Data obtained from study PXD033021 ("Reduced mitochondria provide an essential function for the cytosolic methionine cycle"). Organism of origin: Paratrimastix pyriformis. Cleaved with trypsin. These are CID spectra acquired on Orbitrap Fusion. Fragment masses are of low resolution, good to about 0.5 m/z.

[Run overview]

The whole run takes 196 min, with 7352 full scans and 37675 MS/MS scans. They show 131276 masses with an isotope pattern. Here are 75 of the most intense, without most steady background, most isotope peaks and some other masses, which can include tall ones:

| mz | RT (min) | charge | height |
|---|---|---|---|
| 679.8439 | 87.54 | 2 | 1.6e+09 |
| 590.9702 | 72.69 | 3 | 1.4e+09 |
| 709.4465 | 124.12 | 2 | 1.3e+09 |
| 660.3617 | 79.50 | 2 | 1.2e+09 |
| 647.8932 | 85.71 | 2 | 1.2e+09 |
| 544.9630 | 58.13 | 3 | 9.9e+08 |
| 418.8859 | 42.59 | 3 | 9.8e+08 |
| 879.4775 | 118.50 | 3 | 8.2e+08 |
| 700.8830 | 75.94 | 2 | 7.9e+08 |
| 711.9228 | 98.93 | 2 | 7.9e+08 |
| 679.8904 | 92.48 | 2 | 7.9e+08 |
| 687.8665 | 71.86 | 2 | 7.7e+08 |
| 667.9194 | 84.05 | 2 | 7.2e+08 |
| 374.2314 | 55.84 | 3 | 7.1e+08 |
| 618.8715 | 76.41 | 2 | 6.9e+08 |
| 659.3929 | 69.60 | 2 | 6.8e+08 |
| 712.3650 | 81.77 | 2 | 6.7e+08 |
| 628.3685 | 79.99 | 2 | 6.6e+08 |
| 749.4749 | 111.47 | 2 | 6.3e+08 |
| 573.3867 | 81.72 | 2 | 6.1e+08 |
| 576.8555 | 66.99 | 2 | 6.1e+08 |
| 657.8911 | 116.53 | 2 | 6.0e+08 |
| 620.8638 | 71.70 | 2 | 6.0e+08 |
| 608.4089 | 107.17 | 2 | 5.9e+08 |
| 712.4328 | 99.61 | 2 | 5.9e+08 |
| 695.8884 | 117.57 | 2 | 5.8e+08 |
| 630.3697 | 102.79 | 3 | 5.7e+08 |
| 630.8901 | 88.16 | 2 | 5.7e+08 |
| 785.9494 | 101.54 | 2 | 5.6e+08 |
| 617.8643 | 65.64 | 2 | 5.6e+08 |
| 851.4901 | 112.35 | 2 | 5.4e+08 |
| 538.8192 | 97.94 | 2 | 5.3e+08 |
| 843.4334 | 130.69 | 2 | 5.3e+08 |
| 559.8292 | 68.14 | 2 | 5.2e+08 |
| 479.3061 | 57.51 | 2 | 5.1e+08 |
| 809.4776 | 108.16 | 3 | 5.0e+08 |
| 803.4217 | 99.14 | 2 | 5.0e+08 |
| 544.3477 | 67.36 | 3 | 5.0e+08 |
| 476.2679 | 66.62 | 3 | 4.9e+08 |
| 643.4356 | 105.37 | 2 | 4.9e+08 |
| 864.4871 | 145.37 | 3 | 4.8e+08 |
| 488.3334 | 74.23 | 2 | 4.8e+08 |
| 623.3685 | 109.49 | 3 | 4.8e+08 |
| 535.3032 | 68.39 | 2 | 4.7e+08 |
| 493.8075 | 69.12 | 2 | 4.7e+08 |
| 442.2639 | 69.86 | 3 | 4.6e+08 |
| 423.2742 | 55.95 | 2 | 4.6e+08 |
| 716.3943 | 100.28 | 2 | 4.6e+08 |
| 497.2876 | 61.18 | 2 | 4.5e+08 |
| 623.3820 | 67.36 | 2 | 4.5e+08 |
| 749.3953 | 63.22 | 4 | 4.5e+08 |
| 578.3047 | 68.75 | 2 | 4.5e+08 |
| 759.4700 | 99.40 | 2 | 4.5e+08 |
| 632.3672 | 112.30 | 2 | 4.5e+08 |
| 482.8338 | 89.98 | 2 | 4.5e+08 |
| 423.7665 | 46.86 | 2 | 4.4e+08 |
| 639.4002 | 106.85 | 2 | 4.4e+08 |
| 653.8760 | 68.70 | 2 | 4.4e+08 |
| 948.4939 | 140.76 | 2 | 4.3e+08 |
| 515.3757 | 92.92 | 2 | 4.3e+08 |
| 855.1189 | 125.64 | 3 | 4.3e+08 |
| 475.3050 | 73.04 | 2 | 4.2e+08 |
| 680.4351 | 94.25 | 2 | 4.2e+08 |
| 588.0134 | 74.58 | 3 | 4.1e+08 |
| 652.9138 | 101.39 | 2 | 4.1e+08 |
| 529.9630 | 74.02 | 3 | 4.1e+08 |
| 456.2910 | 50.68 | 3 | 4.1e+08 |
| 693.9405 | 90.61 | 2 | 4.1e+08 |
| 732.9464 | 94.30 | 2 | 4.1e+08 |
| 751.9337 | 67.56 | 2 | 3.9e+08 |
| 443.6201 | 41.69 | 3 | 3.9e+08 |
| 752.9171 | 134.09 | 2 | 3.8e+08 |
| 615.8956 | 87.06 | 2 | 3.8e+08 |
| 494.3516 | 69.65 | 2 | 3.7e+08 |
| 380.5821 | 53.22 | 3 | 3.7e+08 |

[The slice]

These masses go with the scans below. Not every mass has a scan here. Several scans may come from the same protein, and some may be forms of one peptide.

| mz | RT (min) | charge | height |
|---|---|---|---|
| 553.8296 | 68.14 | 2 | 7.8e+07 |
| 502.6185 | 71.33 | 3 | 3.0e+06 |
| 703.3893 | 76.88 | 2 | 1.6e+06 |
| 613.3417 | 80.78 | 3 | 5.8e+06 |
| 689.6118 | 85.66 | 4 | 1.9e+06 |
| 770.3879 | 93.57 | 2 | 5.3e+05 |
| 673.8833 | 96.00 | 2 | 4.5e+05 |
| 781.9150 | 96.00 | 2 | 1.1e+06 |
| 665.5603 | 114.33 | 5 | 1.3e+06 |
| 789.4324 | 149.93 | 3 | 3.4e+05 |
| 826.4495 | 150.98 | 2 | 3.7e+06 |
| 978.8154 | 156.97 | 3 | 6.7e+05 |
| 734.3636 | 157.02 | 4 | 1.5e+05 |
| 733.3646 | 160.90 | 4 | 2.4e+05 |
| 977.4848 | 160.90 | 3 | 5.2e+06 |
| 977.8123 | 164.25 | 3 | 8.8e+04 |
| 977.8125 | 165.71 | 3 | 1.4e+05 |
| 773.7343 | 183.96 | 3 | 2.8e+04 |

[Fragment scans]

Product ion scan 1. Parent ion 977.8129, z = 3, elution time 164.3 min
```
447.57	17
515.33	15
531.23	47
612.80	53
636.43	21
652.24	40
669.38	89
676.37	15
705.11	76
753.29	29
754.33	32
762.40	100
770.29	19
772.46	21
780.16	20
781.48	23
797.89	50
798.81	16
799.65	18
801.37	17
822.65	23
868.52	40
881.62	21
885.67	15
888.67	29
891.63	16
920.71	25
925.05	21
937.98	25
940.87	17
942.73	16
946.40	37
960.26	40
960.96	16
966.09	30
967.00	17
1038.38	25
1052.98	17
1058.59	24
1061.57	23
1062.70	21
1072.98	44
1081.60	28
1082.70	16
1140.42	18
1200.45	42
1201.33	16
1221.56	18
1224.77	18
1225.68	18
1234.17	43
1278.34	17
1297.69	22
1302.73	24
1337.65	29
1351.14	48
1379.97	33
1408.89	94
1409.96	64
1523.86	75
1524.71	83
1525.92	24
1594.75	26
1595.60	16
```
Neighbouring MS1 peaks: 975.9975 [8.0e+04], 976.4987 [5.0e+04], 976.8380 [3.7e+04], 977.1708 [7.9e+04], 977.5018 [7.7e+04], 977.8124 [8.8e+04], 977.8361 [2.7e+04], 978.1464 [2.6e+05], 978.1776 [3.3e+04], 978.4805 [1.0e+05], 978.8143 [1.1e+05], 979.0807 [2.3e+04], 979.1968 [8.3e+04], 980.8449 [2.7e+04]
Proposed peptide: [TMT6plex]-AFLDSQLGYLAPQ[Deamidated]SEWNEC[Carbamidomethyl]LFGR
How sure: medium
Not ruled out: [TMT6plex]-AFLDSQLGYLAPQSEWN[Deamidated]EC[Carbamidomethyl]LFGR, very low
The site of the modification is ambiguous.
From: YgeY family selenium metabolism-linked hydrolase (PAPYR_7431, A0ABQ8UGZ3)
Fragment annotation under the best match:
```
447.57	17 (unknown)
515.33	15 (unknown)
531.23	47 (unknown)
612.80	53 (unknown)
636.43	21 (unknown)
652.24	40 (y5)
669.38	89 (unknown)
676.37	15 (b4)
705.11	76 (b11 2+)
753.29	29 (unknown)
754.33	32 (unknown)
762.40	100 (y12 2+)
770.29	19 (unknown)
772.46	21 (unknown)
780.16	20 (unknown)
781.48	23 (y6)
797.89	50 (y13 2+)
798.81	16 (unknown)
799.65	18 (unknown)
801.37	17 (unknown)
822.65	23 (unknown)
868.52	40 (unknown)
881.62	21 (unknown)
885.67	15 (unknown)
888.67	29 (unknown)
891.63	16 (b6)
920.71	25 (unknown)
925.05	21 (unknown)
937.98	25 (unknown)
940.87	17 (unknown)
942.73	16 (unknown)
946.40	37 (unknown)
960.26	40 (unknown)
960.96	16 (unknown)
966.09	30 (unknown)
967.00	17 (unknown)
1038.38	25 (unknown)
1052.98	17 (unknown)
1058.59	24 (unknown)
1061.57	23 (b8)
1062.70	21 (unknown)
1072.98	44 (unknown)
1081.60	28 (y8)
1082.70	16 (y8 M+1)
1140.42	18 (unknown)
1200.45	42 (unknown)
1201.33	16 (unknown)
1221.56	18 (unknown)
1224.77	18 (b9)
1225.68	18 (unknown)
1234.17	43 (unknown)
1278.34	17 (unknown)
1297.69	22 (y10)
1302.73	24 (unknown)
1337.65	29 (b10)
1351.14	48 (b21 2+)
1379.97	33 (unknown)
1408.89	94 (b11)
1409.96	64 (b11 M+1)
1523.86	75 (y12)
1524.71	83 (y12 M+1)
1525.92	24 (unknown)
1594.75	26 (y13)
1595.60	16 (y13 M+1)
```

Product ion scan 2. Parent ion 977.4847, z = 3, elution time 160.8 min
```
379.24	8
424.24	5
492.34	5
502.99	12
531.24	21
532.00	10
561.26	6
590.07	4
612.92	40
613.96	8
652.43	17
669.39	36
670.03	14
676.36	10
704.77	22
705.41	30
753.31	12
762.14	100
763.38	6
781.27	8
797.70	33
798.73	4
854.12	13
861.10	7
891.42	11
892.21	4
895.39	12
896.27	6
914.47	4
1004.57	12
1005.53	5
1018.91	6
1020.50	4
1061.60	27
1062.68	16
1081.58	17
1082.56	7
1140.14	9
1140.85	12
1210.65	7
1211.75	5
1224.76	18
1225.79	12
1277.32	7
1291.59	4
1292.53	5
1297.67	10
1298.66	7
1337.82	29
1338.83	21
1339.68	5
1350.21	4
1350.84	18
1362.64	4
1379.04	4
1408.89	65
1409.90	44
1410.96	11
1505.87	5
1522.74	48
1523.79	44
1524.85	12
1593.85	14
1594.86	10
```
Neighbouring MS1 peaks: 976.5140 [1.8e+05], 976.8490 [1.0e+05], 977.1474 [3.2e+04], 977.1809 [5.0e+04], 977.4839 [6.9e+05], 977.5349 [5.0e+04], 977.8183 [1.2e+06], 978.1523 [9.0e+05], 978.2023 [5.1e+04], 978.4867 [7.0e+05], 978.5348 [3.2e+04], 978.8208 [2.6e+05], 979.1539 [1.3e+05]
Proposed peptide: [TMT6plex]-AFLDSQLGYLAPQSEWNEC[Carbamidomethyl]LFGR
How sure: high
From: YgeY family selenium metabolism-linked hydrolase (PAPYR_7431, A0ABQ8UGZ3)
Fragment annotation:
```
379.24	8 (y3)
424.24	5 (unknown)
492.34	5 (y4)
502.99	12 (b7 2+)
531.24	21 (unknown)
532.00	10 (unknown)
561.26	6 (unknown)
590.07	4 (unknown)
612.92	40 (b9 2+)
613.96	8 (unknown)
652.43	17 (y5)
669.39	36 (b10 2+)
670.03	14 (unknown)
676.36	10 (b4)
704.77	22 (unknown)
705.41	30 (unknown)
753.31	12 (unknown)
762.14	100 (y12 2+)
763.38	6 (unknown)
781.27	8 (unknown)
797.70	33 (y13 2+)
798.73	4 (unknown)
854.12	13 (y14 2+)
861.10	7 (b14 2+)
891.42	11 (b6)
892.21	4 (unknown)
895.39	12 (y7)
896.27	6 (y7 M+1)
914.47	4 (unknown)
1004.57	12 (b7)
1005.53	5 (b7 M+1)
1018.91	6 (unknown)
1020.50	4 (y17 2+)
1061.60	27 (b8)
1062.68	16 (b8 M+1)
1081.58	17 (y8)
1082.56	7 (y8 M+1)
1140.14	9 (b18 2+)
1140.85	12 (unknown)
1210.65	7 (y9)
1211.75	5 (y9 M+1)
1224.76	18 (b9)
1225.79	12 (b9 M+1)
1277.32	7 (unknown)
1291.59	4 (unknown)
1292.53	5 (unknown)
1297.67	10 (y10)
1298.66	7 (y10 M+1)
1337.82	29 (b10)
1338.83	21 (b10 M+1)
1339.68	5 (unknown)
1350.21	4 (b21 2+)
1350.84	18 (unknown)
1362.64	4 (unknown)
1379.04	4 (b22 2+)
1408.89	65 (b11)
1409.90	44 (b11 M+1)
1410.96	11 (unknown)
1505.87	5 (b12)
1522.74	48 (y12)
1523.79	44 (y12 M+1)
1524.85	12 (unknown)
1593.85	14 (y13)
1594.86	10 (y13 M+1)
```

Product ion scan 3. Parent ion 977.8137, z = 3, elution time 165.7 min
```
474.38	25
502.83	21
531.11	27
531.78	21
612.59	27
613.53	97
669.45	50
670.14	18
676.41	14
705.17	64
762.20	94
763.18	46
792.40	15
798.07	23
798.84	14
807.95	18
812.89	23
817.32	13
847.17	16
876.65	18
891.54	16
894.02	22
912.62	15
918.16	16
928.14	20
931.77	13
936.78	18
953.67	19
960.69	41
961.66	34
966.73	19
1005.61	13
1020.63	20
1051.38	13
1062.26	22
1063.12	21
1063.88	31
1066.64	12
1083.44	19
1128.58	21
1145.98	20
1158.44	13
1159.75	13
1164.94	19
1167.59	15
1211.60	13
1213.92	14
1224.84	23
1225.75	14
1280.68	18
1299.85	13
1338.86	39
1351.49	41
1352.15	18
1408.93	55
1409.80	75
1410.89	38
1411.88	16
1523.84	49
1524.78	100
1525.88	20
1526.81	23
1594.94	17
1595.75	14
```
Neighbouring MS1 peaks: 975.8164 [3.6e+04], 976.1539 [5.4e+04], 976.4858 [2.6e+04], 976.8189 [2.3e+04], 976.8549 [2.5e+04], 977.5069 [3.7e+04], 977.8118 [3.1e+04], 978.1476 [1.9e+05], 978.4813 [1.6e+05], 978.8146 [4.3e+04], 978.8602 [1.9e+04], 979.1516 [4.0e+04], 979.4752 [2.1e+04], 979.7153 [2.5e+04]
Compared with scan 2, the neutral mass is about 0.99 Da heavier. The peaks in common include that scan's b4, b6, b9, b11, y12 2+ and y13 2+.
Proposed peptide: [TMT6plex]-AFLDSQLGYLAPQSEWN[Deamidated]EC[Carbamidomethyl]LFGR
How sure: medium
From: YgeY family selenium metabolism-linked hydrolase (PAPYR_7431, A0ABQ8UGZ3), if the peptide is right
Fragment annotation:
```
474.38	25 (y4-H2O)
502.83	21 (unknown)
531.11	27 (unknown)
531.78	21 (unknown)
612.59	27 (unknown)
613.53	97 (unknown)
669.45	50 (unknown)
670.14	18 (unknown)
676.41	14 (b4)
705.17	64 (b11 2+)
762.20	94 (y12 2+)
763.18	46 (unknown)
792.40	15 (unknown)
798.07	23 (y13 2+)
798.84	14 (unknown)
807.95	18 (unknown)
812.89	23 (unknown)
817.32	13 (unknown)
847.17	16 (unknown)
876.65	18 (unknown)
891.54	16 (b6)
894.02	22 (unknown)
912.62	15 (unknown)
918.16	16 (unknown)
928.14	20 (unknown)
931.77	13 (unknown)
936.78	18 (unknown)
953.67	19 (unknown)
960.69	41 (unknown)
961.66	34 (unknown)
966.73	19 (unknown)
1005.61	13 (unknown)
1020.63	20 (unknown)
1051.38	13 (unknown)
1062.26	22 (unknown)
1063.12	21 (unknown)
1063.88	31 (unknown)
1066.64	12 (unknown)
1083.44	19 (unknown)
1128.58	21 (y19 2+)
1145.98	20 (unknown)
1158.44	13 (unknown)
1159.75	13 (unknown)
1164.94	19 (unknown)
1167.59	15 (unknown)
1211.60	13 (y9)
1213.92	14 (unknown)
1224.84	23 (b9)
1225.75	14 (b9 M+1)
1280.68	18 (y10-H2O)
1299.85	13 (unknown)
1338.86	39 (unknown)
1351.49	41 (unknown)
1352.15	18 (unknown)
1408.93	55 (b11)
1409.80	75 (unknown)
1410.89	38 (unknown)
1411.88	16 (unknown)
1523.84	49 (y12)
1524.78	100 (unknown)
1525.88	20 (unknown)
1526.81	23 (unknown)
1594.94	17 (y13)
1595.75	14 (y13 M+1)
```

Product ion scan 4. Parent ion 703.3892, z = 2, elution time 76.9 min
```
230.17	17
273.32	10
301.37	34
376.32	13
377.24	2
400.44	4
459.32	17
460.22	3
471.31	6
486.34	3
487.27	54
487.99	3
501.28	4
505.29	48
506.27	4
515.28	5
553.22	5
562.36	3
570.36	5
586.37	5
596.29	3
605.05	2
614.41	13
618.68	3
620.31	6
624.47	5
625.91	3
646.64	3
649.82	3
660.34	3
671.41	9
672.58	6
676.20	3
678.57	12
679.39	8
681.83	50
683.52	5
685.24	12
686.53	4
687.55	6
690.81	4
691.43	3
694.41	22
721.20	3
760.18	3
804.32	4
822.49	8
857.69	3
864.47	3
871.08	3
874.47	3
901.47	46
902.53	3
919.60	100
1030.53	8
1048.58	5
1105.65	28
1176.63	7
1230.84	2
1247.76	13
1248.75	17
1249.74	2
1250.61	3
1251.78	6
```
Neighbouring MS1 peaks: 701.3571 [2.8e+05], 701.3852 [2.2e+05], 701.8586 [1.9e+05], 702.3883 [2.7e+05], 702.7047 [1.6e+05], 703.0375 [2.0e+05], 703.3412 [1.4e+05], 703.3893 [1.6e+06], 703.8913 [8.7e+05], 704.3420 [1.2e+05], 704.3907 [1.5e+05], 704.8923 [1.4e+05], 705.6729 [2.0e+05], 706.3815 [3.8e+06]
Proposed peptide: [TMT6plex]-AWPTTDEK[TMT6plex]
How sure: high
From: Uncharacterized protein (PAPYR_4142, A0ABQ8UKK9)
Fragment annotation:
```
230.17	17 (unknown)
273.32	10 (a1)
301.37	34 (b1)
376.32	13 (y1)
377.24	2 (y1 M+1)
400.44	4 (unknown)
459.32	17 (a2)
460.22	3 (unknown)
471.31	6 (unknown)
486.34	3 (unknown)
487.27	54 (b2)
487.99	3 (unknown)
501.28	4 (unknown)
505.29	48 (y2)
506.27	4 (y2 M+1)
515.28	5 (unknown)
553.22	5 (unknown)
562.36	3 (unknown)
570.36	5 (unknown)
586.37	5 (unknown)
596.29	3 (unknown)
605.05	2 (unknown)
614.41	13 (unknown)
618.68	3 (unknown)
620.31	6 (y3)
624.47	5 (unknown)
625.91	3 (unknown)
646.64	3 (unknown)
649.82	3 (unknown)
660.34	3 (unknown)
671.41	9 (unknown)
672.58	6 (unknown)
676.20	3 (unknown)
678.57	12 (unknown)
679.39	8 (unknown)
681.83	50 (unknown)
683.52	5 (unknown)
685.24	12 (b4)
686.53	4 (unknown)
687.55	6 (unknown)
690.81	4 (unknown)
691.43	3 (unknown)
694.41	22 (parent-H2O 2+)
721.20	3 (unknown)
760.18	3 (unknown)
804.32	4 (unknown)
822.49	8 (y5)
857.69	3 (unknown)
864.47	3 (unknown)
871.08	3 (unknown)
874.47	3 (unknown)
901.47	46 (b6)
902.53	3 (unknown)
919.60	100 (y6)
1030.53	8 (b7)
1048.58	5 (unknown)
1105.65	28 (y7)
1176.63	7 (unknown)
1230.84	2 (unknown)
1247.76	13 (unknown)
1248.75	17 (unknown)
1249.74	2 (unknown)
1250.61	3 (unknown)
1251.78	6 (unknown)
```

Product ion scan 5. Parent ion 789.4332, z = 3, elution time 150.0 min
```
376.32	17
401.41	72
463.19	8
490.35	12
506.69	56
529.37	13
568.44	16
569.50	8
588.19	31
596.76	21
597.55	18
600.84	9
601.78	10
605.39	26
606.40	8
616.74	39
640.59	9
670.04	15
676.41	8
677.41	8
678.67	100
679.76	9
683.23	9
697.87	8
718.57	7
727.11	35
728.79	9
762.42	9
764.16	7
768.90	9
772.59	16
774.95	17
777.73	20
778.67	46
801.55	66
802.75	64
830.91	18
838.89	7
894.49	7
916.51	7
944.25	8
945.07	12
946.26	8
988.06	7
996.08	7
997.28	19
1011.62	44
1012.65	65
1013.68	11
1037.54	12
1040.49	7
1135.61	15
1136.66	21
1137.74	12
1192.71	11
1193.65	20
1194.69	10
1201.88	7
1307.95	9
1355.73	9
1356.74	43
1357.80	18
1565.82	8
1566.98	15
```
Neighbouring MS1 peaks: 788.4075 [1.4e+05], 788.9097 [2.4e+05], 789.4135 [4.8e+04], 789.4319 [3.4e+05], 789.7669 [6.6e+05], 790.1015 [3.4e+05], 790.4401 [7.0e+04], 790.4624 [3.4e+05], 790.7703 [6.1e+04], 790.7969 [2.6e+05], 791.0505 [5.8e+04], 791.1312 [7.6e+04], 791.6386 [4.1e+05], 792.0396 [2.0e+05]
Proposed peptide: [TMT6plex]-WIFSTDGVGYPIPVDNK[TMT6plex]
How sure: high
From: YgeY family selenium metabolism-linked hydrolase (PAPYR_7431, A0ABQ8UGZ3)
Fragment annotation:
```
376.32	17 (y1)
401.41	72 (y5 2+)
463.19	8 (unknown)
490.35	12 (y2)
506.69	56 (y7 2+)
529.37	13 (b2)
568.44	16 (b8 2+)
569.50	8 (unknown)
588.19	31 (y8 2+)
596.76	21 (b9 2+)
597.55	18 (unknown)
600.84	9 (unknown)
601.78	10 (unknown)
605.39	26 (y3)
606.40	8 (y3 M+1)
616.74	39 (y9 2+)
640.59	9 (unknown)
670.04	15 (unknown)
676.41	8 (b3)
677.41	8 (unknown)
678.67	100 (b10 2+)
679.76	9 (unknown)
683.23	9 (unknown)
697.87	8 (unknown)
718.57	7 (unknown)
727.11	35 (b11 2+)
728.79	9 (unknown)
762.42	9 (unknown)
764.16	7 (unknown)
768.90	9 (unknown)
772.59	16 (unknown)
774.95	17 (unknown)
777.73	20 (unknown)
778.67	46 (unknown)
801.55	66 (y5)
802.75	64 (unknown)
830.91	18 (unknown)
838.89	7 (unknown)
894.49	7 (unknown)
916.51	7 (unknown)
944.25	8 (unknown)
945.07	12 (unknown)
946.26	8 (unknown)
988.06	7 (unknown)
996.08	7 (b16 2+)
997.28	19 (unknown)
1011.62	44 (y7)
1012.65	65 (unknown)
1013.68	11 (unknown)
1037.54	12 (unknown)
1040.49	7 (unknown)
1135.61	15 (b8)
1136.66	21 (unknown)
1137.74	12 (unknown)
1192.71	11 (b9)
1193.65	20 (unknown)
1194.69	10 (unknown)
1201.88	7 (unknown)
1307.95	9 (unknown)
1355.73	9 (b10)
1356.74	43 (unknown)
1357.80	18 (unknown)
1565.82	8 (b12)
1566.98	15 (unknown)
```

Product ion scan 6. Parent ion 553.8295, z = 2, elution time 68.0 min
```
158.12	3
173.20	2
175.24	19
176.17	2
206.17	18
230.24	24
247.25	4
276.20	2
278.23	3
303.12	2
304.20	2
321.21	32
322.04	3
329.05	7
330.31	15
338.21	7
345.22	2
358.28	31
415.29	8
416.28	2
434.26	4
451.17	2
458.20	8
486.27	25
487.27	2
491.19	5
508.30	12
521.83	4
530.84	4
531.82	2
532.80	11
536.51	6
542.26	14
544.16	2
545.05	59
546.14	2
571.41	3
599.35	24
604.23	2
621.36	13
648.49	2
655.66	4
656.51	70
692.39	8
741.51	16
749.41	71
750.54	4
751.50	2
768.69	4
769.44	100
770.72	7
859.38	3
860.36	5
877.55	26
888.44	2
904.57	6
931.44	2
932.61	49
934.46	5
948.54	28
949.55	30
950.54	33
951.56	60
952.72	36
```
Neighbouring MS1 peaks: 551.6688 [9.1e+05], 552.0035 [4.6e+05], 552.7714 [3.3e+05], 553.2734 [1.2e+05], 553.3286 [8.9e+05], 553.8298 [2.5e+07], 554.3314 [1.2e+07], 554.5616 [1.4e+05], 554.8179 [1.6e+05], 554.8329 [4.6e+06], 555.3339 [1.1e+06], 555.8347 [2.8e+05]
Proposed peptide: [TMT6plex]-QGALGIYR
How sure: high
From: YgeY family selenium metabolism-linked hydrolase (PAPYR_7431, A0ABQ8UGZ3)
Fragment annotation:
```
158.12	3 (y1-NH3)
173.20	2 (unknown)
175.24	19 (y1)
176.17	2 (unknown)
206.17	18 (unknown)
230.24	24 (unknown)
247.25	4 (unknown)
276.20	2 (unknown)
278.23	3 (unknown)
303.12	2 (unknown)
304.20	2 (unknown)
321.21	32 (unknown)
322.04	3 (unknown)
329.05	7 (unknown)
330.31	15 (a1)
338.21	7 (y2)
345.22	2 (unknown)
358.28	31 (b1)
415.29	8 (b2)
416.28	2 (b2 M+1)
434.26	4 (y3-NH3)
451.17	2 (y3)
458.20	8 (a3)
486.27	25 (b3)
487.27	2 (b3 M+1)
491.19	5 (y4-NH3)
508.30	12 (y4)
521.83	4 (unknown)
530.84	4 (unknown)
531.82	2 (unknown)
532.80	11 (unknown)
536.51	6 (unknown)
542.26	14 (unknown)
544.16	2 (unknown)
545.05	59 (parent-H2O 2+)
546.14	2 (unknown)
571.41	3 (a4)
599.35	24 (b4)
604.23	2 (unknown)
621.36	13 (y5)
648.49	2 (unknown)
655.66	4 (unknown)
656.51	70 (b5)
692.39	8 (y6)
741.51	16 (a6)
749.41	71 (y7)
750.54	4 (y7 M+1)
751.50	2 (unknown)
768.69	4 (unknown)
769.44	100 (b6)
770.72	7 (unknown)
859.38	3 (unknown)
860.36	5 (unknown)
877.55	26 (unknown)
888.44	2 (unknown)
904.57	6 (a7)
931.44	2 (unknown)
932.61	49 (b7)
934.46	5 (unknown)
948.54	28 (unknown)
949.55	30 (unknown)
950.54	33 (unknown)
951.56	60 (unknown)
952.72	36 (unknown)
```

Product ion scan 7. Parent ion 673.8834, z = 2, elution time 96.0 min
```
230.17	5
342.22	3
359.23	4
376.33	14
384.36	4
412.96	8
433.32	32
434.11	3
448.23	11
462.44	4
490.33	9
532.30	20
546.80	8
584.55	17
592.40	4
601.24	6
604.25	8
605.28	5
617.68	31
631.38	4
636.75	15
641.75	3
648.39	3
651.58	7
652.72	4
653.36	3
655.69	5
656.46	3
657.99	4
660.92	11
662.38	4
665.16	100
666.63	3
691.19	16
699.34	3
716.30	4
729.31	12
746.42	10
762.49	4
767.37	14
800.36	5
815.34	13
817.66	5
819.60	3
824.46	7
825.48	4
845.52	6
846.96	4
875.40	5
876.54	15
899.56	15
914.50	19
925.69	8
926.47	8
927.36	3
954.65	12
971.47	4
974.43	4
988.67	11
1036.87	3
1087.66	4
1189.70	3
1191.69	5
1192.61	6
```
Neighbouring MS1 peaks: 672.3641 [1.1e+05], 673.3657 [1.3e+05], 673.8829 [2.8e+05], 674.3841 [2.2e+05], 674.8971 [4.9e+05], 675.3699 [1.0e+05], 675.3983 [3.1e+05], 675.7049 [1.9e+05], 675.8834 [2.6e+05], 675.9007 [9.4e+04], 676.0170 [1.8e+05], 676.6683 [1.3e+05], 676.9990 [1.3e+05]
Proposed peptide: MQIEVDVVGK[TMT6plex]
How sure: high
From: YgeY family selenium metabolism-linked hydrolase (PAPYR_7431, A0ABQ8UGZ3)
Fragment annotation:
```
230.17	5 (unknown)
342.22	3 (unknown)
359.23	4 (y1-NH3)
376.33	14 (y1)
384.36	4 (unknown)
412.96	8 (unknown)
433.32	32 (y2)
434.11	3 (unknown)
448.23	11 (unknown)
462.44	4 (unknown)
490.33	9 (unknown)
532.30	20 (y3)
546.80	8 (unknown)
584.55	17 (unknown)
592.40	4 (unknown)
601.24	6 (b5)
604.25	8 (unknown)
605.28	5 (unknown)
617.68	31 (unknown)
631.38	4 (y4)
636.75	15 (unknown)
641.75	3 (unknown)
648.39	3 (unknown)
651.58	7 (unknown)
652.72	4 (unknown)
653.36	3 (unknown)
655.69	5 (unknown)
656.46	3 (unknown)
657.99	4 (unknown)
660.92	11 (unknown)
662.38	4 (unknown)
665.16	100 (parent-H2O 2+)
666.63	3 (unknown)
691.19	16 (unknown)
699.34	3 (b6-NH3)
716.30	4 (b6)
729.31	12 (unknown)
746.42	10 (y5)
762.49	4 (unknown)
767.37	14 (unknown)
800.36	5 (unknown)
815.34	13 (b7)
817.66	5 (unknown)
819.60	3 (unknown)
824.46	7 (unknown)
825.48	4 (unknown)
845.52	6 (y6)
846.96	4 (unknown)
875.40	5 (unknown)
876.54	15 (unknown)
899.56	15 (unknown)
914.50	19 (b8)
925.69	8 (unknown)
926.47	8 (unknown)
927.36	3 (unknown)
954.65	12 (unknown)
971.47	4 (b9)
974.43	4 (unknown)
988.67	11 (unknown)
1036.87	3 (unknown)
1087.66	4 (y8)
1189.70	3 (unknown)
1191.69	5 (unknown)
1192.61	6 (unknown)
```

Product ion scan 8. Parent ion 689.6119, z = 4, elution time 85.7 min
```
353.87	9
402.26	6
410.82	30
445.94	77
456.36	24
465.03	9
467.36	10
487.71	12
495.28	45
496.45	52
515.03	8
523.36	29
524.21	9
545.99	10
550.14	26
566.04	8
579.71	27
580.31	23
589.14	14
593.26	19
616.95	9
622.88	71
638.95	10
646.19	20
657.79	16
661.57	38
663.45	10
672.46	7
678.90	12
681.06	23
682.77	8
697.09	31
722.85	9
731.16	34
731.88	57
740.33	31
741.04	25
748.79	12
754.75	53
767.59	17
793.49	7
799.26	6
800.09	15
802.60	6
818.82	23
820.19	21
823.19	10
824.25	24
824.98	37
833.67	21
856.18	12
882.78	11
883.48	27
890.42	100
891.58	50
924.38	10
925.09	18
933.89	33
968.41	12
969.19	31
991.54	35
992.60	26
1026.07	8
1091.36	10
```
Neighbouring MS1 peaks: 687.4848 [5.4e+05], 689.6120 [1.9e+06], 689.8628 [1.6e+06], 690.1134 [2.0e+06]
Proposed peptide: [TMT6plex]-GAHPNNPQIYASWVTPAEHPAIR
How sure: high
From: YgeY family selenium metabolism-linked hydrolase (PAPYR_7431, A0ABQ8UGZ3)
Fragment annotation:
```
353.87	9 (b5 2+)
402.26	6 (unknown)
410.82	30 (b6 2+)
445.94	77 (y8 2+)
456.36	24 (y4)
465.03	9 (unknown)
467.36	10 (a3)
487.71	12 (unknown)
495.28	45 (b3)
496.45	52 (y9 2+)
515.03	8 (unknown)
523.36	29 (b8 2+)
524.21	9 (unknown)
545.99	10 (y10 2+)
550.14	26 (unknown)
566.04	8 (unknown)
579.71	27 (unknown)
580.31	23 (unknown)
589.14	14 (unknown)
593.26	19 (y5)
616.95	9 (unknown)
622.88	71 (unknown)
638.95	10 (y11 2+)
646.19	20 (y17 3+)
657.79	16 (unknown)
661.57	38 (b10 2+)
663.45	10 (unknown)
672.46	7 (unknown)
678.90	12 (unknown)
681.06	23 (unknown)
682.77	8 (y12 2+)
697.09	31 (b11 2+)
722.85	9 (unknown)
731.16	34 (unknown)
731.88	57 (unknown)
740.33	31 (b12 2+)
741.04	25 (unknown)
748.79	12 (unknown)
754.75	53 (y20 3+)
767.59	17 (b19 3+)
793.49	7 (y7)
799.26	6 (y14 2+)
800.09	15 (unknown)
802.60	6 (b6-H2O)
818.82	23 (unknown)
820.19	21 (unknown)
823.19	10 (unknown)
824.25	24 (unknown)
824.98	37 (unknown)
833.67	21 (b13 2+)
856.18	12 (y15 2+)
882.78	11 (unknown)
883.48	27 (unknown)
890.42	100 (y8)
891.58	50 (y8 M+1)
924.38	10 (unknown)
925.09	18 (unknown)
933.89	33 (b15 2+)
968.41	12 (y17 2+)
969.19	31 (unknown)
991.54	35 (y9)
992.60	26 (y9 M+1)
1026.07	8 (unknown)
1091.36	10 (unknown)
```

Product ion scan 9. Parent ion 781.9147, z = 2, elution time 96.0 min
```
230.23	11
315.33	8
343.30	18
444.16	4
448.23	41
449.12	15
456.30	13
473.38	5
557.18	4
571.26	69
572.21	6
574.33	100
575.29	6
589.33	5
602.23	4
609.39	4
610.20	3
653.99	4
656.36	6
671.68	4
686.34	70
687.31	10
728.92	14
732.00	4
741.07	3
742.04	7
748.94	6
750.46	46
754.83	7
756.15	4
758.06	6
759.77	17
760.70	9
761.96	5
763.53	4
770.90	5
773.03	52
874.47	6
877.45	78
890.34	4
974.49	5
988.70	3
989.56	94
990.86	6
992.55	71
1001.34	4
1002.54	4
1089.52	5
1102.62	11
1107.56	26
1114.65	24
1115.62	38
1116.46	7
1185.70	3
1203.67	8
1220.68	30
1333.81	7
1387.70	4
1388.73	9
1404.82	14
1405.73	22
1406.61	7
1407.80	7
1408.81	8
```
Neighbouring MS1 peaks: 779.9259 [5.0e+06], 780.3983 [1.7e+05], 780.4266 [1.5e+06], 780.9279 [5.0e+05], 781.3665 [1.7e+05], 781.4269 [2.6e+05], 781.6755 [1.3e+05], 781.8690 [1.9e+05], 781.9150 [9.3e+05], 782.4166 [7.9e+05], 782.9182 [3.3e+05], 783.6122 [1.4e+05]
Proposed peptide: [TMT6plex]-LLDDSTDLTGQR
How sure: high
From: Uncharacterized protein (PAPYR_4142, A0ABQ8UKK9)
Fragment annotation:
```
230.23	11 (unknown)
315.33	8 (a1)
343.30	18 (b1)
444.16	4 (y4-NH3)
448.23	41 (unknown)
449.12	15 (unknown)
456.30	13 (b2)
473.38	5 (unknown)
557.18	4 (y5-NH3)
571.26	69 (b3)
572.21	6 (b3 M+1)
574.33	100 (y5)
575.29	6 (y5 M+1)
589.33	5 (unknown)
602.23	4 (unknown)
609.39	4 (unknown)
610.20	3 (unknown)
653.99	4 (unknown)
656.36	6 (unknown)
671.68	4 (unknown)
686.34	70 (b4)
687.31	10 (b4 M+1)
728.92	14 (unknown)
732.00	4 (unknown)
741.07	3 (unknown)
742.04	7 (unknown)
748.94	6 (unknown)
750.46	46 (unknown)
754.83	7 (unknown)
756.15	4 (unknown)
758.06	6 (unknown)
759.77	17 (unknown)
760.70	9 (unknown)
761.96	5 (unknown)
763.53	4 (unknown)
770.90	5 (unknown)
773.03	52 (parent-H2O 2+)
874.47	6 (b6)
877.45	78 (y8)
890.34	4 (unknown)
974.49	5 (y9-H2O)
988.70	3 (unknown)
989.56	94 (b7)
990.86	6 (unknown)
992.55	71 (y9)
1001.34	4 (unknown)
1002.54	4 (unknown)
1089.52	5 (y10-H2O)
1102.62	11 (b8)
1107.56	26 (y10)
1114.65	24 (unknown)
1115.62	38 (unknown)
1116.46	7 (unknown)
1185.70	3 (b9-H2O)
1203.67	8 (b9)
1220.68	30 (y11)
1333.81	7 (unknown)
1387.70	4 (unknown)
1388.73	9 (b11)
1404.82	14 (unknown)
1405.73	22 (unknown)
1406.61	7 (unknown)
1407.80	7 (unknown)
1408.81	8 (unknown)
```

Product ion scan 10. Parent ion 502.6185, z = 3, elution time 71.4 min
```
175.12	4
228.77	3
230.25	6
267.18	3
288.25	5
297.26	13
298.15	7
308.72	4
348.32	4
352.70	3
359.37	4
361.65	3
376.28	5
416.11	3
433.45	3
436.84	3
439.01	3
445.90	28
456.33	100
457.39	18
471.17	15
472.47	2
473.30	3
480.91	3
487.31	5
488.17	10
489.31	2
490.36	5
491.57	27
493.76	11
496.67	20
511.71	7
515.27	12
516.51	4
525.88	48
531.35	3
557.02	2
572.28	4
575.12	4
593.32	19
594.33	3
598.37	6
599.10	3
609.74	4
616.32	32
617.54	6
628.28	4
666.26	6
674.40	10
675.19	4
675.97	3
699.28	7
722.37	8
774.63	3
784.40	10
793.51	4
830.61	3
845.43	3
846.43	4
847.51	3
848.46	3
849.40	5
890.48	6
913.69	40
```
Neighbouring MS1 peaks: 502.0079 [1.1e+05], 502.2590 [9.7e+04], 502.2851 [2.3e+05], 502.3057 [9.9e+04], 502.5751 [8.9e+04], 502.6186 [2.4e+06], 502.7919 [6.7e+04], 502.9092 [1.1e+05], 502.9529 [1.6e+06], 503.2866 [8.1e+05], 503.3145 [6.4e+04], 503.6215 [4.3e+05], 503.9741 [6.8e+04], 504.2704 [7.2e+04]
Compared with scan 8, this peptide measures about 1249.58 Da lighter. Shared peaks include that scan's y4, y5, y7, y8 and y8 2+.
Proposed peptide: [TMT6plex]-WVTPAEHPAIR
How sure: high
From: YgeY family selenium metabolism-linked hydrolase (PAPYR_7431, A0ABQ8UGZ3)
Fragment annotation:
```
175.12	4 (y1)
228.77	3 (unknown)
230.25	6 (unknown)
267.18	3 (unknown)
288.25	5 (unknown)
297.26	13 (y5 2+)
298.15	7 (unknown)
308.72	4 (unknown)
348.32	4 (unknown)
352.70	3 (unknown)
359.37	4 (unknown)
361.65	3 (y6 2+)
376.28	5 (unknown)
416.11	3 (unknown)
433.45	3 (unknown)
436.84	3 (unknown)
439.01	3 (unknown)
445.90	28 (y8 2+)
456.33	100 (y4)
457.39	18 (unknown)
471.17	15 (unknown)
472.47	2 (unknown)
473.30	3 (unknown)
480.91	3 (unknown)
487.31	5 (unknown)
488.17	10 (unknown)
489.31	2 (unknown)
490.36	5 (unknown)
491.57	27 (unknown)
493.76	11 (unknown)
496.67	20 (unknown)
511.71	7 (unknown)
515.27	12 (b2)
516.51	4 (unknown)
525.88	48 (b7 2+)
531.35	3 (unknown)
557.02	2 (unknown)
572.28	4 (unknown)
575.12	4 (unknown)
593.32	19 (y5)
594.33	3 (y5 M+1)
598.37	6 (b3-H2O)
599.10	3 (unknown)
609.74	4 (unknown)
616.32	32 (b3)
617.54	6 (unknown)
628.28	4 (unknown)
666.26	6 (unknown)
674.40	10 (unknown)
675.19	4 (unknown)
675.97	3 (unknown)
699.28	7 (unknown)
722.37	8 (y6)
774.63	3 (unknown)
784.40	10 (b5)
793.51	4 (y7)
830.61	3 (unknown)
845.43	3 (unknown)
846.43	4 (unknown)
847.51	3 (unknown)
848.46	3 (unknown)
849.40	5 (unknown)
890.48	6 (y8)
913.69	40 (unknown)
```

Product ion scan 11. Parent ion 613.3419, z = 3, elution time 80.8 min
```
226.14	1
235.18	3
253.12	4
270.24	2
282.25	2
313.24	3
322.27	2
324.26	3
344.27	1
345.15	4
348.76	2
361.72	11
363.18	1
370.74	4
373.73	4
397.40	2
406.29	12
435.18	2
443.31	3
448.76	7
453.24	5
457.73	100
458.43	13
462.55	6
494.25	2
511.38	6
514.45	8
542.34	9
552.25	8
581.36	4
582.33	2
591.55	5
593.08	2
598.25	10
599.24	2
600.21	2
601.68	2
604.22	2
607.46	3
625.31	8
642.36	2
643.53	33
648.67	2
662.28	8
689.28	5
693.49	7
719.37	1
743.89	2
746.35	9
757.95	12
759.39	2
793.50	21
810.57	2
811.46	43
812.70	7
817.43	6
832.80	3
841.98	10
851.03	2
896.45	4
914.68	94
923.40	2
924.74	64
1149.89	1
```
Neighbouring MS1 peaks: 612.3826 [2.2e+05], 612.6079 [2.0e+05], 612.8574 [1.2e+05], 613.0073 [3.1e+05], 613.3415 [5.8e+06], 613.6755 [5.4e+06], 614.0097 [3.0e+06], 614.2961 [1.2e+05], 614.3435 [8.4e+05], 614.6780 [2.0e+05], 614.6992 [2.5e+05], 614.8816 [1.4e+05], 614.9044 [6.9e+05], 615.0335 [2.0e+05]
Proposed peptide: [TMT6plex]-NVVTPAIPAGHVEAPH
How sure: high
From: YgeY family selenium metabolism-linked hydrolase (PAPYR_7431, A0ABQ8UGZ3)
Fragment annotation:
```
226.14	1 (unknown)
235.18	3 (y2-H2O)
253.12	4 (y2)
270.24	2 (unknown)
282.25	2 (unknown)
313.24	3 (unknown)
322.27	2 (unknown)
324.26	3 (y3)
344.27	1 (unknown)
345.15	4 (y6 2+)
348.76	2 (unknown)
361.72	11 (unknown)
363.18	1 (unknown)
370.74	4 (unknown)
373.73	4 (y7 2+)
397.40	2 (unknown)
406.29	12 (b6 2+)
435.18	2 (y4-H2O)
443.31	3 (b2)
448.76	7 (y9-H2O 2+)
453.24	5 (y4)
457.73	100 (y9 2+)
458.43	13 (unknown)
462.55	6 (unknown)
494.25	2 (unknown)
511.38	6 (b8 2+)
514.45	8 (unknown)
542.34	9 (b3)
552.25	8 (y5)
581.36	4 (unknown)
582.33	2 (unknown)
591.55	5 (unknown)
593.08	2 (unknown)
598.25	10 (y12 2+)
599.24	2 (unknown)
600.21	2 (unknown)
601.68	2 (unknown)
604.22	2 (unknown)
607.46	3 (unknown)
625.31	8 (b4-H2O)
642.36	2 (unknown)
643.53	33 (b4)
648.67	2 (unknown)
662.28	8 (unknown)
689.28	5 (unknown)
693.49	7 (b12 2+)
719.37	1 (unknown)
743.89	2 (unknown)
746.35	9 (y7)
757.95	12 (b13 2+)
759.39	2 (unknown)
793.50	21 (b6-H2O or b14 2+)
810.57	2 (unknown)
811.46	43 (b6)
812.70	7 (unknown)
817.43	6 (y8)
832.80	3 (unknown)
841.98	10 (b15 2+)
851.03	2 (unknown)
896.45	4 (y9-H2O)
914.68	94 (unknown)
923.40	2 (unknown)
924.74	64 (b7)
1149.89	1 (unknown)
```

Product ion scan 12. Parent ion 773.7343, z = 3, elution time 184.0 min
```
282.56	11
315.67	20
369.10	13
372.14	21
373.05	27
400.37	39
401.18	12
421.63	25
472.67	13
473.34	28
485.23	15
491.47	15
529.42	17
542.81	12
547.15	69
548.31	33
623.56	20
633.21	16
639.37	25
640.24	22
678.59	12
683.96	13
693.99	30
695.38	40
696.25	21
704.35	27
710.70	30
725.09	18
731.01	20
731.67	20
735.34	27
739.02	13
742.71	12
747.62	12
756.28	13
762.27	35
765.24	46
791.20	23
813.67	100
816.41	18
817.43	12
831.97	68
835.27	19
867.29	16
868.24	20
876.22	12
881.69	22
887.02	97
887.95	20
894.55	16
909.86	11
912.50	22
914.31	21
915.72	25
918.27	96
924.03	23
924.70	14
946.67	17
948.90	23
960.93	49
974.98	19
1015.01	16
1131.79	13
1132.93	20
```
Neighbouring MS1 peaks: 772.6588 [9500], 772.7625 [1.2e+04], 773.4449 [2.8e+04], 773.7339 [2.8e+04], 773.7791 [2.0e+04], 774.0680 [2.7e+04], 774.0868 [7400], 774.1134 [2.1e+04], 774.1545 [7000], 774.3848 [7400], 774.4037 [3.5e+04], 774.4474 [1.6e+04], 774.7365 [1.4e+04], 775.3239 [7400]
Proposed peptide: [TMT6plex]-ESISGIVSEFEFAFFPQR
How sure: fairly high
From: Uncharacterized protein (PAPYR_4142, A0ABQ8UKK9)
Fragment annotation:
```
282.56	11 (unknown)
315.67	20 (unknown)
369.10	13 (unknown)
372.14	21 (unknown)
373.05	27 (unknown)
400.37	39 (y3)
401.18	12 (y3 M+1)
421.63	25 (unknown)
472.67	13 (unknown)
473.34	28 (unknown)
485.23	15 (unknown)
491.47	15 (unknown)
529.42	17 (unknown)
542.81	12 (unknown)
547.15	69 (y4)
548.31	33 (y4 M+1)
623.56	20 (unknown)
633.21	16 (unknown)
639.37	25 (unknown)
640.24	22 (unknown)
678.59	12 (unknown)
683.96	13 (unknown)
693.99	30 (unknown)
695.38	40 (b11-H2O 2+)
696.25	21 (unknown)
704.35	27 (b11 2+)
710.70	30 (unknown)
725.09	18 (unknown)
731.01	20 (unknown)
731.67	20 (unknown)
735.34	27 (unknown)
739.02	13 (unknown)
742.71	12 (unknown)
747.62	12 (unknown)
756.28	13 (unknown)
762.27	35 (unknown)
765.24	46 (y6)
791.20	23 (unknown)
813.67	100 (b13 2+)
816.41	18 (b6)
817.43	12 (b6 M+1)
831.97	68 (unknown)
835.27	19 (unknown)
867.29	16 (unknown)
868.24	20 (unknown)
876.22	12 (unknown)
881.69	22 (unknown)
887.02	97 (b14 2+)
887.95	20 (unknown)
894.55	16 (unknown)
909.86	11 (unknown)
912.50	22 (y7)
914.31	21 (unknown)
915.72	25 (unknown)
918.27	96 (unknown)
924.03	23 (unknown)
924.70	14 (unknown)
946.67	17 (unknown)
948.90	23 (unknown)
960.93	49 (b15 2+)
974.98	19 (unknown)
1015.01	16 (unknown)
1131.79	13 (unknown)
1132.93	20 (unknown)
```

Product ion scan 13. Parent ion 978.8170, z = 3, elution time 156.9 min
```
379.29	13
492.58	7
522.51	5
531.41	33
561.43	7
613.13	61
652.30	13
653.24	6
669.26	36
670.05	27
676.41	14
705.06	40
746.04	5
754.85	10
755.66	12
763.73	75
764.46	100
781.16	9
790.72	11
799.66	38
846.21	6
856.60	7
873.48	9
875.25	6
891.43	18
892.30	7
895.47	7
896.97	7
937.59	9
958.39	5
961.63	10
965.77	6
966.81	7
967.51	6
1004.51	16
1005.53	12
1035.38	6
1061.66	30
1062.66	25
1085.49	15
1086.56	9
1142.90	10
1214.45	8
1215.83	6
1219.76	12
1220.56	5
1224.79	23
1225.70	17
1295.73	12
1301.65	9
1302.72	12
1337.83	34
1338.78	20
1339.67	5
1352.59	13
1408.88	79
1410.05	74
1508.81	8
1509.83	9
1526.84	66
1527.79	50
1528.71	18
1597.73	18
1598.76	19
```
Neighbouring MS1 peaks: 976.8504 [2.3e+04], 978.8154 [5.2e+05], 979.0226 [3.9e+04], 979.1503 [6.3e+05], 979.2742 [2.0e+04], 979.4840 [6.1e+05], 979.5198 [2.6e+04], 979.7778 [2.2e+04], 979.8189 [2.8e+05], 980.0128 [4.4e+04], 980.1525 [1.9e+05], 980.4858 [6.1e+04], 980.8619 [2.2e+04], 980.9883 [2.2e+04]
Compared with scan 2, this peptide measures about 4.00 Da heavier. Recurring here: that scan's b9, b9 2+, b10, b11, y3, y4, y5 and y7. Moved by the same mass, divided by the ion's charge: that scan's b21 2+ to 1352.59, y8 to 1085.49, y9 to 1214.45, y10 to 1301.65, y12 to 1526.84.
Proposed peptide: [TMT6plex]-AFLDSQLGYLAPQSEW[Trp->Kynurenin]NEC[Carbamidomethyl]LFGR
How sure: fairly high
From: YgeY family selenium metabolism-linked hydrolase (PAPYR_7431, A0ABQ8UGZ3)
Fragment annotation:
```
379.29	13 (y3)
492.58	7 (y4)
522.51	5 (unknown)
531.41	33 (b8 2+)
561.43	7 (b3)
613.13	61 (b9 2+)
652.30	13 (y5)
653.24	6 (y5 M+1)
669.26	36 (unknown)
670.05	27 (unknown)
676.41	14 (b4)
705.06	40 (b11 2+)
746.04	5 (unknown)
754.85	10 (unknown)
755.66	12 (unknown)
763.73	75 (y12 2+ or b5)
764.46	100 (unknown)
781.16	9 (unknown)
790.72	11 (unknown)
799.66	38 (y13 2+)
846.21	6 (unknown)
856.60	7 (unknown)
873.48	9 (b6-H2O)
875.25	6 (unknown)
891.43	18 (b6)
892.30	7 (b6 M+1)
895.47	7 (y7)
896.97	7 (unknown)
937.59	9 (y15 2+)
958.39	5 (unknown)
961.63	10 (unknown)
965.77	6 (unknown)
966.81	7 (unknown)
967.51	6 (unknown)
1004.51	16 (b7)
1005.53	12 (b7 M+1)
1035.38	6 (unknown)
1061.66	30 (b8)
1062.66	25 (b8 M+1)
1085.49	15 (y8)
1086.56	9 (unknown)
1142.90	10 (unknown)
1214.45	8 (y9)
1215.83	6 (unknown)
1219.76	12 (unknown)
1220.56	5 (unknown)
1224.79	23 (b9)
1225.70	17 (b9 M+1)
1295.73	12 (unknown)
1301.65	9 (y10)
1302.72	12 (unknown)
1337.83	34 (b10)
1338.78	20 (b10 M+1)
1339.67	5 (unknown)
1352.59	13 (b21 2+)
1408.88	79 (b11)
1410.05	74 (b11 M+1)
1508.81	8 (unknown)
1509.83	9 (unknown)
1526.84	66 (y12)
1527.79	50 (y12 M+1)
1528.71	18 (unknown)
1597.73	18 (y13)
1598.76	19 (y13 M+1)
```

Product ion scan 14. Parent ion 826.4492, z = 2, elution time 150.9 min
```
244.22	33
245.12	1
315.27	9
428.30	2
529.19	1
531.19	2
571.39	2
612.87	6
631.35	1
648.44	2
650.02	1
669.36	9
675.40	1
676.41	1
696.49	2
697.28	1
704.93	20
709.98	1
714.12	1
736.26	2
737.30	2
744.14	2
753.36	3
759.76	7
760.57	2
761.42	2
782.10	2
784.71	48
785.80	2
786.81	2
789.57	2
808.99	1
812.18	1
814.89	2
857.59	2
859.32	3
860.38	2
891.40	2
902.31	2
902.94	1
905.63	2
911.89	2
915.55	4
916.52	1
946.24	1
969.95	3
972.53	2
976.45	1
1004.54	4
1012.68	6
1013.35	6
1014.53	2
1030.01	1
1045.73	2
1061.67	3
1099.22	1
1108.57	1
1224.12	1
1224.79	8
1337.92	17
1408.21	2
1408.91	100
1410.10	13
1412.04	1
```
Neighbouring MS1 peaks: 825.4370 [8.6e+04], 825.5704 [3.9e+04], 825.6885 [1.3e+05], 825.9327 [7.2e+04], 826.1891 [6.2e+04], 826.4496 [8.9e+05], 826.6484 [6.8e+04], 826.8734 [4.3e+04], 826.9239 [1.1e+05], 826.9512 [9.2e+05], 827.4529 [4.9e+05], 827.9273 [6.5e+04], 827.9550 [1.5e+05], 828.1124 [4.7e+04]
Compared with scan 2, this peptide measures about 1278.55 Da lighter. The peaks in common include scan 2's b7, b8, b9, b10 and b11. Shifted by that mass: scan 2's y12 to 244.22 (y2 here), y13 to 315.27 (y3 here).
Proposed peptide: [TMT6plex]-AFLDSQLGYLAPQ
How sure: high
From: YgeY family selenium metabolism-linked hydrolase (PAPYR_7431, A0ABQ8UGZ3)
Fragment annotation:
```
244.22	33 (y2)
245.12	1 (unknown)
315.27	9 (y3)
428.30	2 (y4)
529.19	1 (unknown)
531.19	2 (unknown)
571.39	2 (unknown)
612.87	6 (unknown)
631.35	1 (unknown)
648.44	2 (unknown)
650.02	1 (unknown)
669.36	9 (unknown)
675.40	1 (unknown)
676.41	1 (unknown)
696.49	2 (unknown)
697.28	1 (unknown)
704.93	20 (unknown)
709.98	1 (unknown)
714.12	1 (unknown)
736.26	2 (unknown)
737.30	2 (unknown)
744.14	2 (unknown)
753.36	3 (unknown)
759.76	7 (unknown)
760.57	2 (unknown)
761.42	2 (unknown)
782.10	2 (unknown)
784.71	48 (unknown)
785.80	2 (unknown)
786.81	2 (unknown)
789.57	2 (unknown)
808.99	1 (unknown)
812.18	1 (unknown)
814.89	2 (unknown)
857.59	2 (unknown)
859.32	3 (unknown)
860.38	2 (unknown)
891.40	2 (unknown)
902.31	2 (unknown)
902.94	1 (unknown)
905.63	2 (unknown)
911.89	2 (unknown)
915.55	4 (unknown)
916.52	1 (unknown)
946.24	1 (unknown)
969.95	3 (unknown)
972.53	2 (unknown)
976.45	1 (unknown)
1004.54	4 (b7)
1012.68	6 (unknown)
1013.35	6 (unknown)
1014.53	2 (unknown)
1030.01	1 (unknown)
1045.73	2 (unknown)
1061.67	3 (b8)
1099.22	1 (unknown)
1108.57	1 (unknown)
1224.12	1 (unknown)
1224.79	8 (b9)
1337.92	17 (b10)
1408.21	2 (unknown)
1408.91	100 (b11)
1410.10	13 (b11 M+1)
1412.04	1 (unknown)
```

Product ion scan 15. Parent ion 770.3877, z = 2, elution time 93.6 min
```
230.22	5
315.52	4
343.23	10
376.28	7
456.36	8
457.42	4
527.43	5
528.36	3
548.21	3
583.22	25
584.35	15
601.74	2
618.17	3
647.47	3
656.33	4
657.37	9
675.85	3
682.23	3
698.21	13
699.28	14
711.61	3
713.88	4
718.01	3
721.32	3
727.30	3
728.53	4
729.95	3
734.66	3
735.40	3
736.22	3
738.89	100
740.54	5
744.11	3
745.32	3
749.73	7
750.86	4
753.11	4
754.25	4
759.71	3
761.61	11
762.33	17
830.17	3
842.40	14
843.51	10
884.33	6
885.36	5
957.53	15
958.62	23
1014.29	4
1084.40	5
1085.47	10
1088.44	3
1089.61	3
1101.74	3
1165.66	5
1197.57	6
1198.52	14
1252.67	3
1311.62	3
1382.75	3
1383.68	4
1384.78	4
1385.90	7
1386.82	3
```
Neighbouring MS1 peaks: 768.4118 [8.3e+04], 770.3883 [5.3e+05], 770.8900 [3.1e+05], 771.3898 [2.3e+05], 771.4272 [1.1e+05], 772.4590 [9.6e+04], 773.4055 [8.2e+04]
Proposed peptide: [TMT6plex]-IIAEAN[Deamidated]DMYNR
How sure: high
From: YgeY family selenium metabolism-linked hydrolase (PAPYR_7431, A0ABQ8UGZ3)
Fragment annotation:
```
230.22	5 (unknown)
315.52	4 (unknown)
343.23	10 (b1)
376.28	7 (unknown)
456.36	8 (b2)
457.42	4 (unknown)
527.43	5 (b3)
528.36	3 (unknown)
548.21	3 (unknown)
583.22	25 (y4)
584.35	15 (unknown)
601.74	2 (unknown)
618.17	3 (unknown)
647.47	3 (unknown)
656.33	4 (b4)
657.37	9 (unknown)
675.85	3 (unknown)
682.23	3 (unknown)
698.21	13 (y5)
699.28	14 (unknown)
711.61	3 (unknown)
713.88	4 (unknown)
718.01	3 (unknown)
721.32	3 (unknown)
727.30	3 (b5)
728.53	4 (unknown)
729.95	3 (unknown)
734.66	3 (unknown)
735.40	3 (unknown)
736.22	3 (unknown)
738.89	100 (unknown)
740.54	5 (unknown)
744.11	3 (unknown)
745.32	3 (unknown)
749.73	7 (unknown)
750.86	4 (unknown)
753.11	4 (unknown)
754.25	4 (unknown)
759.71	3 (unknown)
761.61	11 (parent-H2O 2+)
762.33	17 (parent-NH3 2+)
830.17	3 (unknown)
842.40	14 (b6)
843.51	10 (b6 M+1)
884.33	6 (y7)
885.36	5 (y7 M+1)
957.53	15 (b7)
958.62	23 (unknown)
1014.29	4 (unknown)
1084.40	5 (y9)
1085.47	10 (unknown)
1088.44	3 (b8)
1089.61	3 (unknown)
1101.74	3 (unknown)
1165.66	5 (unknown)
1197.57	6 (y10)
1198.52	14 (unknown)
1252.67	3 (unknown)
1311.62	3 (unknown)
1382.75	3 (unknown)
1383.68	4 (unknown)
1384.78	4 (unknown)
1385.90	7 (unknown)
1386.82	3 (unknown)
```

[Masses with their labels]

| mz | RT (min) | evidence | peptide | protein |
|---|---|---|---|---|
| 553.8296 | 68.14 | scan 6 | [TMT6plex]-QGALGIYR | YgeY family selenium metabolism-linked hydrolase (A0ABQ8UGZ3) |
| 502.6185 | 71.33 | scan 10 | [TMT6plex]-WVTPAEHPAIR | YgeY family selenium metabolism-linked hydrolase (A0ABQ8UGZ3) |
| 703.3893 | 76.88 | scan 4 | [TMT6plex]-AWPTTDEK[TMT6plex] | Uncharacterized protein (A0ABQ8UKK9) |
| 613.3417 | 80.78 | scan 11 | [TMT6plex]-NVVTPAIPAGHVEAPH | YgeY family selenium metabolism-linked hydrolase (A0ABQ8UGZ3) |
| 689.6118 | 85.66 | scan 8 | [TMT6plex]-GAHPNNPQIYASWVTPAEHPAIR | YgeY family selenium metabolism-linked hydrolase (A0ABQ8UGZ3) |
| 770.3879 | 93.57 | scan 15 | [TMT6plex]-IIAEAN[Deamidated]DMYNR | YgeY family selenium metabolism-linked hydrolase (A0ABQ8UGZ3) |
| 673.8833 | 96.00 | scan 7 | MQIEVDVVGK[TMT6plex] | YgeY family selenium metabolism-linked hydrolase (A0ABQ8UGZ3) |
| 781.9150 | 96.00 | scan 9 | [TMT6plex]-LLDDSTDLTGQR | Uncharacterized protein (A0ABQ8UKK9) |
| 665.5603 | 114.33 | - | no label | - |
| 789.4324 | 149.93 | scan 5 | [TMT6plex]-WIFSTDGVGYPIPVDNK[TMT6plex] | YgeY family selenium metabolism-linked hydrolase (A0ABQ8UGZ3) |
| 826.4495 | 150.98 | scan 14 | [TMT6plex]-AFLDSQLGYLAPQ | YgeY family selenium metabolism-linked hydrolase (A0ABQ8UGZ3) |
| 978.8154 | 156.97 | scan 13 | [TMT6plex]-AFLDSQLGYLAPQSEW[Trp->Kynurenin]NEC[Carbamidomethyl]LFGR | YgeY family selenium metabolism-linked hydrolase (A0ABQ8UGZ3) |
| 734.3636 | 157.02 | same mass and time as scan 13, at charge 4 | [TMT6plex]-AFLDSQLGYLAPQSEW[Trp->Kynurenin]NEC[Carbamidomethyl]LFGR | YgeY family selenium metabolism-linked hydrolase (A0ABQ8UGZ3) |
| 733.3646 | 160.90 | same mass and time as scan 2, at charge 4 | [TMT6plex]-AFLDSQLGYLAPQSEWNEC[Carbamidomethyl]LFGR | YgeY family selenium metabolism-linked hydrolase (A0ABQ8UGZ3) |
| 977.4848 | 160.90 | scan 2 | [TMT6plex]-AFLDSQLGYLAPQSEWNEC[Carbamidomethyl]LFGR | YgeY family selenium metabolism-linked hydrolase (A0ABQ8UGZ3) |
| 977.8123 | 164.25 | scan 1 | [TMT6plex]-AFLDSQLGYLAPQ[Deamidated]SEWNEC[Carbamidomethyl]LFGR (site uncertain) | YgeY family selenium metabolism-linked hydrolase (A0ABQ8UGZ3) |
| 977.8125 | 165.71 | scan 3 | [TMT6plex]-AFLDSQLGYLAPQSEWN[Deamidated]EC[Carbamidomethyl]LFGR (uncertain) | YgeY family selenium metabolism-linked hydrolase (A0ABQ8UGZ3), if the peptide is right |
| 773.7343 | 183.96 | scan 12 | [TMT6plex]-ESISGIVSEFEFAFFPQR | Uncharacterized protein (A0ABQ8UKK9) |

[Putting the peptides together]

- Scans 1, 2, 5, 6, 7, 8, 10, 11, 13, 14 and 15: 9 peptides of YgeY family selenium metabolism-linked hydrolase (PAPYR_7431, A0ABQ8UGZ3). These scans cover residues 140-162, 242-249, 255-264, 284-294, 379-401, 409-424 and 435-451 of its 519 residues. Scan 3 may belong here too.
- Scans 4, 9 and 12: 3 peptides of Uncharacterized protein (PAPYR_4142, A0ABQ8UKK9). These scans cover residues 21-38, 43-50 and 95-106 of its 304 residues.